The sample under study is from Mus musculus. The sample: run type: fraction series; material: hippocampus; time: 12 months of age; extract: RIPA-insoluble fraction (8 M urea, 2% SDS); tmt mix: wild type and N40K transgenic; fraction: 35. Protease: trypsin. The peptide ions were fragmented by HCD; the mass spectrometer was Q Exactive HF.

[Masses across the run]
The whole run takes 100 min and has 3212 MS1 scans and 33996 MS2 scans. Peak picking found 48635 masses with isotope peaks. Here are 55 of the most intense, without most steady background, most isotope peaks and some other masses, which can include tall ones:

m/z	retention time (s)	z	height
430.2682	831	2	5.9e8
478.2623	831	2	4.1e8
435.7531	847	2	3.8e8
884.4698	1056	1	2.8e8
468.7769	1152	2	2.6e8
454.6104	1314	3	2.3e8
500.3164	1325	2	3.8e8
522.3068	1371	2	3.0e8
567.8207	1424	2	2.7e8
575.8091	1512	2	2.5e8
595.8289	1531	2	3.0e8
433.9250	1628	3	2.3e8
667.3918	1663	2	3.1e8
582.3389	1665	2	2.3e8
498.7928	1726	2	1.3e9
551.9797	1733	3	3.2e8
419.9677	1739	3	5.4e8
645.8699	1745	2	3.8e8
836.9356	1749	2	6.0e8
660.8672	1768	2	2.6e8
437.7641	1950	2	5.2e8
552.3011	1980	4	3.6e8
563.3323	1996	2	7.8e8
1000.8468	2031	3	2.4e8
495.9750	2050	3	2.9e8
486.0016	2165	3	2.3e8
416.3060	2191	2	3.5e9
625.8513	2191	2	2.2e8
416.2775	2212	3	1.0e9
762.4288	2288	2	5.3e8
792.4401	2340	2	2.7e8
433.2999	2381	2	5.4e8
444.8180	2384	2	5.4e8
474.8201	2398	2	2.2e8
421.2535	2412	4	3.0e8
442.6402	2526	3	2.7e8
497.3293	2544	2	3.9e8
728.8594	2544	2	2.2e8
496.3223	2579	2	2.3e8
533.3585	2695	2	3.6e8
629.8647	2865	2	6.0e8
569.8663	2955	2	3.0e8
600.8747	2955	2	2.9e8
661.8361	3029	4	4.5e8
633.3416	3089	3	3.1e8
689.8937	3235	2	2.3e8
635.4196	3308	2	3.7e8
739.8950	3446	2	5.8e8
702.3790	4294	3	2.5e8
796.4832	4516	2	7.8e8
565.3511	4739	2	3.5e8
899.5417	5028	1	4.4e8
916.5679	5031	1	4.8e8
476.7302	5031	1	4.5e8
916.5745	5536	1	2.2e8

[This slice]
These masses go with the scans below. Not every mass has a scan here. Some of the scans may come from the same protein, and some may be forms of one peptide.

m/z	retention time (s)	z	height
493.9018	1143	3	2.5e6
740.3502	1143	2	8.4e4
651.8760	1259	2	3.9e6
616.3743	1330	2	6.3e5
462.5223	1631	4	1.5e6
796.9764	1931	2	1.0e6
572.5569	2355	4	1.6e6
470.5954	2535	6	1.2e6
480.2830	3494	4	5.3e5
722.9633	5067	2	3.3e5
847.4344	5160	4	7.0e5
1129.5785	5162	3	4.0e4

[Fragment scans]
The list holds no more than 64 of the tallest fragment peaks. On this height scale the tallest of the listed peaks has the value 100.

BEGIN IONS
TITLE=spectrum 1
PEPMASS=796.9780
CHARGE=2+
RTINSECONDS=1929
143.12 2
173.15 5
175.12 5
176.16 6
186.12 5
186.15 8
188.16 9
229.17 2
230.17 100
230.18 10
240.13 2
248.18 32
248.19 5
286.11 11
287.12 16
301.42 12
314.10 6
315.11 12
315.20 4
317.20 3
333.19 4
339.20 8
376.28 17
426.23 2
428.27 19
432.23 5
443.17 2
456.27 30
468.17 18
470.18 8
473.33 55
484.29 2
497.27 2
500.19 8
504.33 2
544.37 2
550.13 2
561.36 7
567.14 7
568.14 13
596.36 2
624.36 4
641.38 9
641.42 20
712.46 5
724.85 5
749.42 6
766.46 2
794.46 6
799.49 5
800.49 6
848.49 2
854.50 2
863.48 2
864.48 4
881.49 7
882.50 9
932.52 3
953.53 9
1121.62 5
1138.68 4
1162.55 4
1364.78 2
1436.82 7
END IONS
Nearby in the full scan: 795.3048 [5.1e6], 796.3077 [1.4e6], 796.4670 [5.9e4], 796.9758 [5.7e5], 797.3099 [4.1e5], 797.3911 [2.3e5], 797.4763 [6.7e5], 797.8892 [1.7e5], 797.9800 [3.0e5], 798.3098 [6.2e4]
Ions assigned: 376.28 [y1 +K(+229.16)], 473.33 [y2 +P], 544.37 [y3 +A], 641.42 [y4 +P], 712.46 [y5 +A], 799.49 [y6 +S], 794.46 [b5], 881.49 [b6 +S], 863.48 [b6-H2O], 766.46 [a5], 230.17 [cleaved tag]
Rank 1: (+42.01)-PEPAK(+229.16)SAPAPK(+229.16), very high, 99%

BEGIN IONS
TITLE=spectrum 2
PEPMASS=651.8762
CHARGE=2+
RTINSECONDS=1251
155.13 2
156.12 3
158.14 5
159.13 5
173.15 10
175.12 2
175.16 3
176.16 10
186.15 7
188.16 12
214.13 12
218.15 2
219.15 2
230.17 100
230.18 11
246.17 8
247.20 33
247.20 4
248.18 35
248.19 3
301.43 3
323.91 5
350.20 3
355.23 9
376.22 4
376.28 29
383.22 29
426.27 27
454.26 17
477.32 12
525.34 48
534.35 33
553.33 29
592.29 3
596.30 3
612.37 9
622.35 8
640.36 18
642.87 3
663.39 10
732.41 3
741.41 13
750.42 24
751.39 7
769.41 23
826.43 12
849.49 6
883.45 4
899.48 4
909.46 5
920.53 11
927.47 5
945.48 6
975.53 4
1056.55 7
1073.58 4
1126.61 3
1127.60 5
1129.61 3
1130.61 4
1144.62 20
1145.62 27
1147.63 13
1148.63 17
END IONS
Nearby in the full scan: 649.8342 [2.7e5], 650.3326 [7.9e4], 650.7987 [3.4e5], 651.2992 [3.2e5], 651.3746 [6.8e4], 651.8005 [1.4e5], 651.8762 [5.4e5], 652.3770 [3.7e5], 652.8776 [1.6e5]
Ions assigned: 376.28 [y1 +K(+229.16)], 477.32 [y2 +T], 534.35 [y3 +G], 663.39 [y4 +E], 750.42 [y5 +S], 849.49 [y6 +V], 920.53 [y7 +A], 383.22 [b1 +(+229.16)-H(+15.99)], 454.26 [b2 +A], 553.33 [b3 +V], 640.36 [b4 +S], 769.41 [b5 +E], 826.43 [b6 +G], 927.47 [b7 +T], 732.41 [y5-H2O], 622.35 [b4-H2O], 751.39 [b5-H2O], 909.46 [b7-H2O], 355.23 [a1], 426.27 [a2], 525.34 [a3], 612.37 [a4], 741.41 [a5], 899.48 [a7], 642.87 [p-H2O^2], 230.17 [cleaved tag]
Rank 1: (+229.16)-H(+15.99)AVSEGTK(+229.16), high, 90%

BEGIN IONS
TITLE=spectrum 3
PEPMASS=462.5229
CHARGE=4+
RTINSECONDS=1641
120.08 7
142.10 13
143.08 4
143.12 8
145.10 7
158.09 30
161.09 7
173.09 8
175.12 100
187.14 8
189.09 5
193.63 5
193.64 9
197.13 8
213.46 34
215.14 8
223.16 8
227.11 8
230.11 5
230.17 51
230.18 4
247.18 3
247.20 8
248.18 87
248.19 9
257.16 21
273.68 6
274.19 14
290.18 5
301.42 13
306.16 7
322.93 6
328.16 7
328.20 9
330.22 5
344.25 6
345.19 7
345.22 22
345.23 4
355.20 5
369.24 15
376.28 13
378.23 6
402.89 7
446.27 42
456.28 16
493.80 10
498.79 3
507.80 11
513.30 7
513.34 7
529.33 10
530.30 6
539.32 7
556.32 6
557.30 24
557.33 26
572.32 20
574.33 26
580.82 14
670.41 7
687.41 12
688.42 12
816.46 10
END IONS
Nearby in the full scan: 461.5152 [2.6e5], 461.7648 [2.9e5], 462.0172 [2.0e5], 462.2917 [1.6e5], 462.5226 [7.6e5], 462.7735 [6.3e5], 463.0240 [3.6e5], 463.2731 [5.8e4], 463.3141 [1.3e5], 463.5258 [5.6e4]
Ions assigned: 175.12 [y1 +R], 274.19 [y2 +V], 345.22 [y3 +A], 446.27 [y4 +T], 574.33 [y5 +Q], 687.41 [y6 +I], 816.46 [y7 +E], 530.30 [y9^2 +SR], 193.64 [b1^2 +(+229.16)-R], 158.09 [y1-NH3], 257.16 [y2-NH3], 328.20 [y3-NH3], 556.32 [y5-H2O], 557.30 [y5-NH3], 456.28 [b2-NH3], 557.33 [b3-NH3], 670.41 [b4-NH3], 507.80 [b7-NH3^2], 572.32 [b8-NH3^2], 145.10 [internal TA-CO], 161.09 [internal ST-CO], 173.09 [internal TA], 187.14 [internal TI-CO], 189.09 [internal ST], 197.13 [internal TI-H2O], 215.14 [internal TI], 230.11 [internal QT], 345.19 [internal TSR], 230.17 [cleaved tag]
Rank 1: (+229.16)-RSTITSREIQTAVR, very high, 99%

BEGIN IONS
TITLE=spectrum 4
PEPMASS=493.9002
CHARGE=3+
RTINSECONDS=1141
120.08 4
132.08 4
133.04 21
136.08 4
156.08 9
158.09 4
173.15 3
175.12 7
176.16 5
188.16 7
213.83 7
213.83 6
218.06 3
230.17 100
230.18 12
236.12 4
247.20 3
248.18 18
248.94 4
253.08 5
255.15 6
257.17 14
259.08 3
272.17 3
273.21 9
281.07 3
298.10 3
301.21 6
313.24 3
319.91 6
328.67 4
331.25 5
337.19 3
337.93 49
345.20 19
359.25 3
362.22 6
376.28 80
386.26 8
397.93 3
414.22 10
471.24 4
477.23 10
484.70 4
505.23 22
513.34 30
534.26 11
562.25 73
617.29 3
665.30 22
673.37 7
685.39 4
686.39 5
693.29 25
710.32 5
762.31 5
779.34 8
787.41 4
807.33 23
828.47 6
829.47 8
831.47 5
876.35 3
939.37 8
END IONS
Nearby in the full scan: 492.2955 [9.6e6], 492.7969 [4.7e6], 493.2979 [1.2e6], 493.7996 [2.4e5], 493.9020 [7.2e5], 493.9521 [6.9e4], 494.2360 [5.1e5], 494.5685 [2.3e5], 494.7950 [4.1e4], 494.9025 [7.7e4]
Ions assigned: 376.28 [y1 +K(+229.16)], 513.34 [y2 +H], 257.17 [y2^2], 673.37 [y3 +C(+57.02)], 337.19 [y3^2], 787.41 [y4 +N], 345.20 [b1 +(+229.16)-D], 505.23 [b2 +C(+57.02)], 562.25 [b3 +G], 693.29 [b4 +M], 807.33 [b5 +N], 359.25 [y1-NH3], 328.67 [y3-NH3^2], 477.23 [a2], 534.26 [a3], 665.30 [a4], 779.34 [a5], 218.06 [internal C(+57.02)G], 298.10 [internal C(+57.02)H], 133.04 [immonium C(cam)], 230.17 [cleaved tag]
Rank 1: (+229.16)-DC(+57.02)GMNC(+57.02)HK(+229.16), high, 90%

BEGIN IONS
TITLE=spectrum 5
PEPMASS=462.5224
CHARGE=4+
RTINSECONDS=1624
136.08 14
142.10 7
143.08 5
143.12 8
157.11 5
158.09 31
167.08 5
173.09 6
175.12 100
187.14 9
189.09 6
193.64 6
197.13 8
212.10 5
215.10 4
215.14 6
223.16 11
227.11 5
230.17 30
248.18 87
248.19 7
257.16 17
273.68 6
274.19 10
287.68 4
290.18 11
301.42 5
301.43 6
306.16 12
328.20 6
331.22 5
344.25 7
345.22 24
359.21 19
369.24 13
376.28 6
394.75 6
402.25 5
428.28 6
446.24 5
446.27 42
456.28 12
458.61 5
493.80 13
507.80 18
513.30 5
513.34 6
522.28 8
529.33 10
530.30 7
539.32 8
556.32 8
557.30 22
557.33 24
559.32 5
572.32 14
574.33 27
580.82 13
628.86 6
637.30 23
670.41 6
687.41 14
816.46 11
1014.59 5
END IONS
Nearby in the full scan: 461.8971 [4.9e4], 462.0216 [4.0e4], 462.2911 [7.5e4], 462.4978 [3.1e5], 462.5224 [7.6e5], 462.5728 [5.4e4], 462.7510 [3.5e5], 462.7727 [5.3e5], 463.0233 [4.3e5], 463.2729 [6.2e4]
The same precursor as scan 3 and at about the same time. Shared peaks include scan 3's y1, y2, y3, y4, y5, y6, y7 and y9^2.
Ions assigned: 175.12 [y1 +R], 274.19 [y2 +V], 345.22 [y3 +A], 446.27 [y4 +T], 574.33 [y5 +Q], 687.41 [y6 +I], 816.46 [y7 +E], 530.30 [y9^2 +SR], 193.64 [b1^2 +(+229.16)-R], 287.68 [b3^2 +ST], 394.75 [b5^2 +IT], 157.11 [y1-H2O], 158.09 [y1-NH3], 257.16 [y2-NH3], 328.20 [y3-NH3], 556.32 [y5-H2O], 557.30 [y5-NH3], 456.28 [b2-NH3], 557.33 [b3-NH3], 670.41 [b4-NH3], 1014.59 [b7-NH3], 507.80 [b7-NH3^2], 572.32 [b8-NH3^2], 628.86 [b9-NH3^2], 173.09 [internal TA], 187.14 [internal TI-CO], 189.09 [internal ST], 197.13 [internal TI-H2O], 215.14 [internal TI], 230.17 [cleaved tag]
Rank 1: (+229.16)-RSTITSREIQTAVR, very high, 99%

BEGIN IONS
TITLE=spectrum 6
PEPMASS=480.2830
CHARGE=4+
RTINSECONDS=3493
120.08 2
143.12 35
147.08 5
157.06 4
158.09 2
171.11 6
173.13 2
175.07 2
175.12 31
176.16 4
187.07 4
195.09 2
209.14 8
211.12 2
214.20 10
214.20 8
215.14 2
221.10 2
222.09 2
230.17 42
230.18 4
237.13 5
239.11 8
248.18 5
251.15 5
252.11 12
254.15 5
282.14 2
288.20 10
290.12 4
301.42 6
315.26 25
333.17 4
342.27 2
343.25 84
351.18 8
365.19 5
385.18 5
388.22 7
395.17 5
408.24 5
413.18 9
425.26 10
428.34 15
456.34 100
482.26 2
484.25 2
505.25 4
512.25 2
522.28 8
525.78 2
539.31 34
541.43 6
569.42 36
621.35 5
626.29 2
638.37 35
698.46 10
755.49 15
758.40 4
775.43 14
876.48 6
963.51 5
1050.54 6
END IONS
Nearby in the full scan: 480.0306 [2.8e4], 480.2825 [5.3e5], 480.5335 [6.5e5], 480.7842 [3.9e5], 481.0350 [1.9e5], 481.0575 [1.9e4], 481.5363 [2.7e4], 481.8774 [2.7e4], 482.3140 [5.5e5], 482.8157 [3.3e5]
Ions assigned: 175.12 [y1 +R], 288.20 [y2 +L], 425.26 [y3 +H], 539.31 [y4 +N], 638.37 [y5 +V], 775.43 [y6 +H], 388.22 [y6^2], 876.48 [y7 +T], 963.51 [y8 +S], 482.26 [y8^2], 1050.54 [y9 +S], 525.78 [y9^2], 343.25 [b1 +(+229.16)-L], 456.34 [b2 +L], 569.42 [b3 +L], 698.46 [b4 +E], 755.49 [b5 +G], 158.09 [y1-NH3], 408.24 [y3-NH3], 522.28 [y4-NH3], 621.35 [y5-NH3], 758.40 [y6-NH3], 315.26 [a1], 428.34 [a2], 541.43 [a3], 143.12 [internal GI-CO], 147.08 [internal SS-CO], 157.06 [internal SS-H2O], 171.11 [internal GI], 175.07 [internal SS], 187.07 [internal EG], 209.14 [internal HV-CO], 211.12 [internal TH-CO], 221.10 [internal TH-H2O], 237.13 [internal HV], 239.11 [internal TH], 251.15 [internal HL], 252.11 [internal NH], 351.18 [internal HVN], 365.19 [internal NHL], 413.18 [internal SSTH], 230.17 [cleaved tag]
Rank 1: (+229.16)-LLLEGISSTHVNHLR, very high, 99%

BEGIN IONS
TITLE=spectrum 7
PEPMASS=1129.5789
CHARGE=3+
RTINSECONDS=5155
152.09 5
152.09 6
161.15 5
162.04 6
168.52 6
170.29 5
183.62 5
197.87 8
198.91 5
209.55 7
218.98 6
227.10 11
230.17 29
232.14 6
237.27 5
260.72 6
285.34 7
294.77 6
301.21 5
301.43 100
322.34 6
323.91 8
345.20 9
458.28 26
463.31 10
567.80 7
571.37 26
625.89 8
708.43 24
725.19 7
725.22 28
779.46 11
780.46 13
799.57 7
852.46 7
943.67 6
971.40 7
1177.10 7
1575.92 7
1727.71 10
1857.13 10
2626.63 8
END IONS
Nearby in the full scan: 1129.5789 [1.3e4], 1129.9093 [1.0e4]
Ions assigned: 463.31 [y2 +SK(+229.16)], 345.20 [b1 +(+229.16)-D], 458.28 [b2 +L], 571.37 [b3 +L], 708.43 [b4 +H], 779.46 [b5 +A], 230.17 [cleaved tag], 780.46 [b5 13C]
Rank 1: (+229.16)-DLLHAPEEGSFIFQNGEIVDHSEESK(+229.16) selected as M+1, moderate, 80%; else (+229.16)-DLLHAPEEGSFIFQN(+0.98)GEIVDHSEESK(+229.16), very low, 10%
Deamidation and a 13C precursor both add about 1 Da.

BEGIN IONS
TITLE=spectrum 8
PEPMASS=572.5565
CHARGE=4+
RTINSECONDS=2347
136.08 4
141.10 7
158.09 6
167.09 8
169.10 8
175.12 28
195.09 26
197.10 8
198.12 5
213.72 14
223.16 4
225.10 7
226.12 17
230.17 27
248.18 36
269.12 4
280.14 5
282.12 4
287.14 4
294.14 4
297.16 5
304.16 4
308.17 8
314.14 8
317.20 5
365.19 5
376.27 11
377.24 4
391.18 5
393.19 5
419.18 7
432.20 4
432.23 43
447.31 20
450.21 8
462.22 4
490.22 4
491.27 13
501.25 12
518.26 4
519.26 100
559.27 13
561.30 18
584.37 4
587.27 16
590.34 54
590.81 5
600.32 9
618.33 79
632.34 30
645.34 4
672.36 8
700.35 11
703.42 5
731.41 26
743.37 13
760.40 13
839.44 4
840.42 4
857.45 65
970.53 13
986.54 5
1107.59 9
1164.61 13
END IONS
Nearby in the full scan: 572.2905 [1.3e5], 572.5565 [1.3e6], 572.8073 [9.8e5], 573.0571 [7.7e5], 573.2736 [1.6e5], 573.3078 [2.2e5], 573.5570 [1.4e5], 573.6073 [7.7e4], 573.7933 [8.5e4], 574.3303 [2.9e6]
Ions assigned: 175.12 [y1 +R], 304.16 [y2 +E], 561.30 [y5 +GSL], 632.34 [y6 +A], 760.40 [y7 +Q], 857.45 [y8 +P], 970.53 [y9 +L], 1107.59 [y10 +H], 1164.61 [y11 +G], 317.20 [b1 +(+229.16)-S], 432.23 [b2 +D], 519.26 [b3 +S], 618.33 [b4 +V], 731.41 [b5 +L], 986.54 [b8 +PAS], 590.81 [b10^2 +HG], 158.09 [y1-NH3], 287.14 [y2-NH3], 743.37 [y7-NH3], 839.44 [y8-H2O], 840.42 [y8-NH3], 501.25 [b3-H2O], 600.32 [b4-H2O], 491.27 [a3], 590.34 [a4], 703.42 [a5], 141.10 [internal PA-CO], 167.09 [internal HG-CO], 169.10 [internal PA], 195.09 [internal HG], 197.10 [internal SH-CO], 198.12 [internal PQ-CO], 225.10 [internal SH], 226.12 [internal PQ], 282.12 [internal SHG], 297.16 [internal PQA], 308.17 [internal GHL], 393.19 [internal PASH], 419.18 [internal SHGH], 450.21 [internal PASHG], 587.27 [internal PASHGH], 230.17 [cleaved tag]
Rank 1: (+229.16)-SDSVLPASHGHLPQAGSLER, very high, 99%

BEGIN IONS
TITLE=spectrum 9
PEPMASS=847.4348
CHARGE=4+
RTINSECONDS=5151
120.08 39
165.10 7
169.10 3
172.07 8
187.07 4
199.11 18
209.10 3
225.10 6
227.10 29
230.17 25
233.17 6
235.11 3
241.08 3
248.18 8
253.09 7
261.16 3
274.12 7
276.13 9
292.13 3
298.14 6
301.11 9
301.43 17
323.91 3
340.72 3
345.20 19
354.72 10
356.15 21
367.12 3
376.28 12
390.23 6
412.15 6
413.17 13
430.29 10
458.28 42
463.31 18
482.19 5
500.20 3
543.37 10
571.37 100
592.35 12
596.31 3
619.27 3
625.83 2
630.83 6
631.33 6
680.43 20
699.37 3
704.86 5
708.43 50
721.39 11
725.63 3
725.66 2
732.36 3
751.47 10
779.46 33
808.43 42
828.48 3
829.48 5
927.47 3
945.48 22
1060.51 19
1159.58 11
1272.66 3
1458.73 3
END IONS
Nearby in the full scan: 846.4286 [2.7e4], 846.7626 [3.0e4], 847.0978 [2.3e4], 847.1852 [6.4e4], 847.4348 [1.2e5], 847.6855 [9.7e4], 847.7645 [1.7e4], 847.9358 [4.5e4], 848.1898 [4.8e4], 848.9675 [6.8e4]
Ions assigned: 376.28 [y1 +K(+229.16)], 463.31 [y2 +S], 592.35 [y3 +E], 721.39 [y4 +E], 808.43 [y5 +S], 945.48 [y6 +H], 1060.51 [y7 +D], 1159.58 [y8 +V], 1272.66 [y9 +I], 1458.73 [y11 +GE], 345.20 [b1 +(+229.16)-D], 458.28 [b2 +L], 571.37 [b3 +L], 708.43 [b4 +H], 354.72 [b4^2], 779.46 [b5 +A], 390.23 [b5^2], 596.31 [b9^2], 927.47 [y6-H2O], 630.83 [b10-H2O^2], 430.29 [a2], 543.37 [a3], 680.43 [a4], 751.47 [a5], 169.10 [internal AP], 172.07 [internal NG], 187.07 [internal EG], 199.11 [internal PE-CO], 209.10 [internal HA], 225.10 [internal HS], 227.10 [internal PE], 233.17 [internal FI-CO], 235.11 [internal SF], 253.09 [internal DH], 261.16 [internal FI], 274.12 [internal GSF-H2O], 276.13 [internal FQ], 292.13 [internal GSF], 298.14 [internal APE], 301.11 [internal NGE], 356.15 [internal PEE], 413.17 [internal PEEG], 500.20 [internal PEEGS], 120.08 [immonium F], 230.17 [cleaved tag], 631.33 [b10-H2O^2 13C]
Rank 1: (+229.16)-DLLHAPEEGSFIFQNGEIVDHSEESK(+229.16) selected as M+1, high, 85%; else (+229.16)-DLLHAPEEGSFIFQN(+0.98)GEIVDHSEESK(+229.16), very low, 10%
Deamidation and a 13C precursor both add about 1 Da.

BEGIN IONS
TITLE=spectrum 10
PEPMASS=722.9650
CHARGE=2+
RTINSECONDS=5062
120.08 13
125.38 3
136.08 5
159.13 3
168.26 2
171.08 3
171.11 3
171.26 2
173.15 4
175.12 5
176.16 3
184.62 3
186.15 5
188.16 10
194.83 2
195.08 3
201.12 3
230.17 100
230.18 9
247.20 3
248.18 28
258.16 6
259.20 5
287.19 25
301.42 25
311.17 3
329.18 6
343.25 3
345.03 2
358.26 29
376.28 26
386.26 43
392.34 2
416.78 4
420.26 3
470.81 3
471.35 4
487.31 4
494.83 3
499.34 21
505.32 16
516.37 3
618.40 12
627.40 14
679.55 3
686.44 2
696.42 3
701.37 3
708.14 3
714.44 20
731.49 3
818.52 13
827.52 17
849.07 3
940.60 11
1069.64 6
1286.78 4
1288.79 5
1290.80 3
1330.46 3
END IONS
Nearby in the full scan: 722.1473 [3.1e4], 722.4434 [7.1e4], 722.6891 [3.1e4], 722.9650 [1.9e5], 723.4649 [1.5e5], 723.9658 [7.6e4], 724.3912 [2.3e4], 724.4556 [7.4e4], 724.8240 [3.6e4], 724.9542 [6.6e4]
Ions assigned: 376.28 [y1 +K(+229.16)], 505.32 [y2 +E], 618.40 [y3 +I], 731.49 [y4 +L], 818.52 [y5 +S], 287.19 [b1 +(+229.16)-G], 386.26 [b2 +V], 499.34 [b3 +L], 627.40 [b4 +Q], 714.44 [b5 +S], 827.52 [b6 +L], 940.60 [b7 +I], 1069.64 [b8 +E], 487.31 [y2-H2O], 696.42 [b5-H2O], 259.20 [a1], 358.26 [a2], 471.35 [a3], 686.44 [a5], 201.12 [internal SL], 311.17 [internal LQS-H2O], 329.18 [internal LQS], 230.17 [cleaved tag]
Rank 1: (+229.16)-GVLQSLIEK(+229.16), very high, 99%

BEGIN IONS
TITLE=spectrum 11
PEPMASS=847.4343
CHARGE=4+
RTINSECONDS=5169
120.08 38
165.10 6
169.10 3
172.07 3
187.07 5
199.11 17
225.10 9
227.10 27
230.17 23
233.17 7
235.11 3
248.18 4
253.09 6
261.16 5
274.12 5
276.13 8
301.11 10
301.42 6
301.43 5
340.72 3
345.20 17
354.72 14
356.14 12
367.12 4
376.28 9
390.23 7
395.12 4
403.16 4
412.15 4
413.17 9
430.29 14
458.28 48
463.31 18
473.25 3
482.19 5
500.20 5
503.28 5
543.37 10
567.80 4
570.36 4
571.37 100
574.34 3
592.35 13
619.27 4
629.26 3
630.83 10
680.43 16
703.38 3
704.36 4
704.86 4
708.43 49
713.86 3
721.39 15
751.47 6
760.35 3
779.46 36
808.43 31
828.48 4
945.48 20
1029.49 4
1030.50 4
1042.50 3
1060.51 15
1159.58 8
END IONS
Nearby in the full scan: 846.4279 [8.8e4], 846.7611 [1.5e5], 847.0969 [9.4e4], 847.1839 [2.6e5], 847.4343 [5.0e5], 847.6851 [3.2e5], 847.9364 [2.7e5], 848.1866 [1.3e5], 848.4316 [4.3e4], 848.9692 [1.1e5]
Ions assigned: 376.28 [y1 +K(+229.16)], 463.31 [y2 +S], 592.35 [y3 +E], 721.39 [y4 +E], 808.43 [y5 +S], 945.48 [y6 +H], 473.25 [y6^2], 1060.51 [y7 +D], 1159.58 [y8 +V], 345.20 [b1 +(+229.16)-D], 458.28 [b2 +L], 571.37 [b3 +L], 708.43 [b4 +H], 354.72 [b4^2], 779.46 [b5 +A], 390.23 [b5^2], 503.28 [b7^2 +PE], 567.80 [b8^2 +E], 574.34 [y3-H2O], 703.38 [y4-H2O], 1042.50 [y7-H2O], 630.83 [b10-H2O^2], 430.29 [a2], 543.37 [a3], 680.43 [a4], 751.47 [a5], 169.10 [internal AP], 172.07 [internal NG], 187.07 [internal EG], 199.11 [internal PE-CO], 225.10 [internal HS], 227.10 [internal PE], 233.17 [internal FI-CO], 235.11 [internal SF], 253.09 [internal DH], 261.16 [internal FI], 276.13 [internal FQ], 301.11 [internal NGE], 356.14 [internal PEE], 413.17 [internal PEEG], 500.20 [internal PEEGS], 120.08 [immonium F], 230.17 [cleaved tag]
Rank 1: (+229.16)-DLLHAPEEGSFIFQNGEIVDHSEESK(+229.16) selected as M+1, high, 90%; else (+229.16)-DLLHAPEEGSFIFQN(+0.98)GEIVDHSEESK(+229.16), very low, 10%
Deamidation and a 13C precursor both add about 1 Da.

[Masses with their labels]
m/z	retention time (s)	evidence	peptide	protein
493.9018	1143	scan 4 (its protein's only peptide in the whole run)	(+229.16)-DC(+57.02)GMNC(+57.02)HK(+229.16)	Rasgrp1 (rests on one peptide)
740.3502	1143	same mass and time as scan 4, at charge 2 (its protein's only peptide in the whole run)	(+229.16)-DC(+57.02)GMNC(+57.02)HK(+229.16)	Rasgrp1 (rests on one peptide)
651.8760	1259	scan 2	(+229.16)-H(+15.99)AVSEGTK(+229.16)	H2bc7 (or a close relative)
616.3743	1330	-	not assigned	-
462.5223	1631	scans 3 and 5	(+229.16)-RSTITSREIQTAVR	H2bc7 (or a close relative)
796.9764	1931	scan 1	(+42.01)-PEPAK(+229.16)SAPAPK(+229.16)	H2bc7 (or a close relative)
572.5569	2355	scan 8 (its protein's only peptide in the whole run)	(+229.16)-SDSVLPASHGHLPQAGSLER	Mink1 (rests on one peptide)
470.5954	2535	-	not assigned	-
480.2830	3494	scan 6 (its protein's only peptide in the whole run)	(+229.16)-LLLEGISSTHVNHLR	Sh3glb2 (rests on one peptide)
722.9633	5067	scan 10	(+229.16)-GVLQSLIEK(+229.16)	Sbno1
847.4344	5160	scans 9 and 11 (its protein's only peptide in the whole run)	(+229.16)-DLLHAPEEGSFIFQNGEIVDHSEESK(+229.16) selected as M+1	Rasgrp1 (rests on one peptide)
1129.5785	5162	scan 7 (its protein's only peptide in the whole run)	(+229.16)-DLLHAPEEGSFIFQNGEIVDHSEESK(+229.16) selected as M+1 (uncertain)	Rasgrp1 (rests on one peptide)

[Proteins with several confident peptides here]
- Scans 1, 2, 3 and 5: 3 peptides of Histone H2B type 1-F/J/L (H2bc7, P10853). These scans cover residues 2-12, 87-100 and 110-117 of its 126 residues. Each could also come from a close relative.
- Scans 4, 7, 9 and 11: 2 peptides of RAS guanyl-releasing protein 1 (Rasgrp1, Q9Z1S3). These scans cover residues 574-581 and 621-646 of its 795 residues.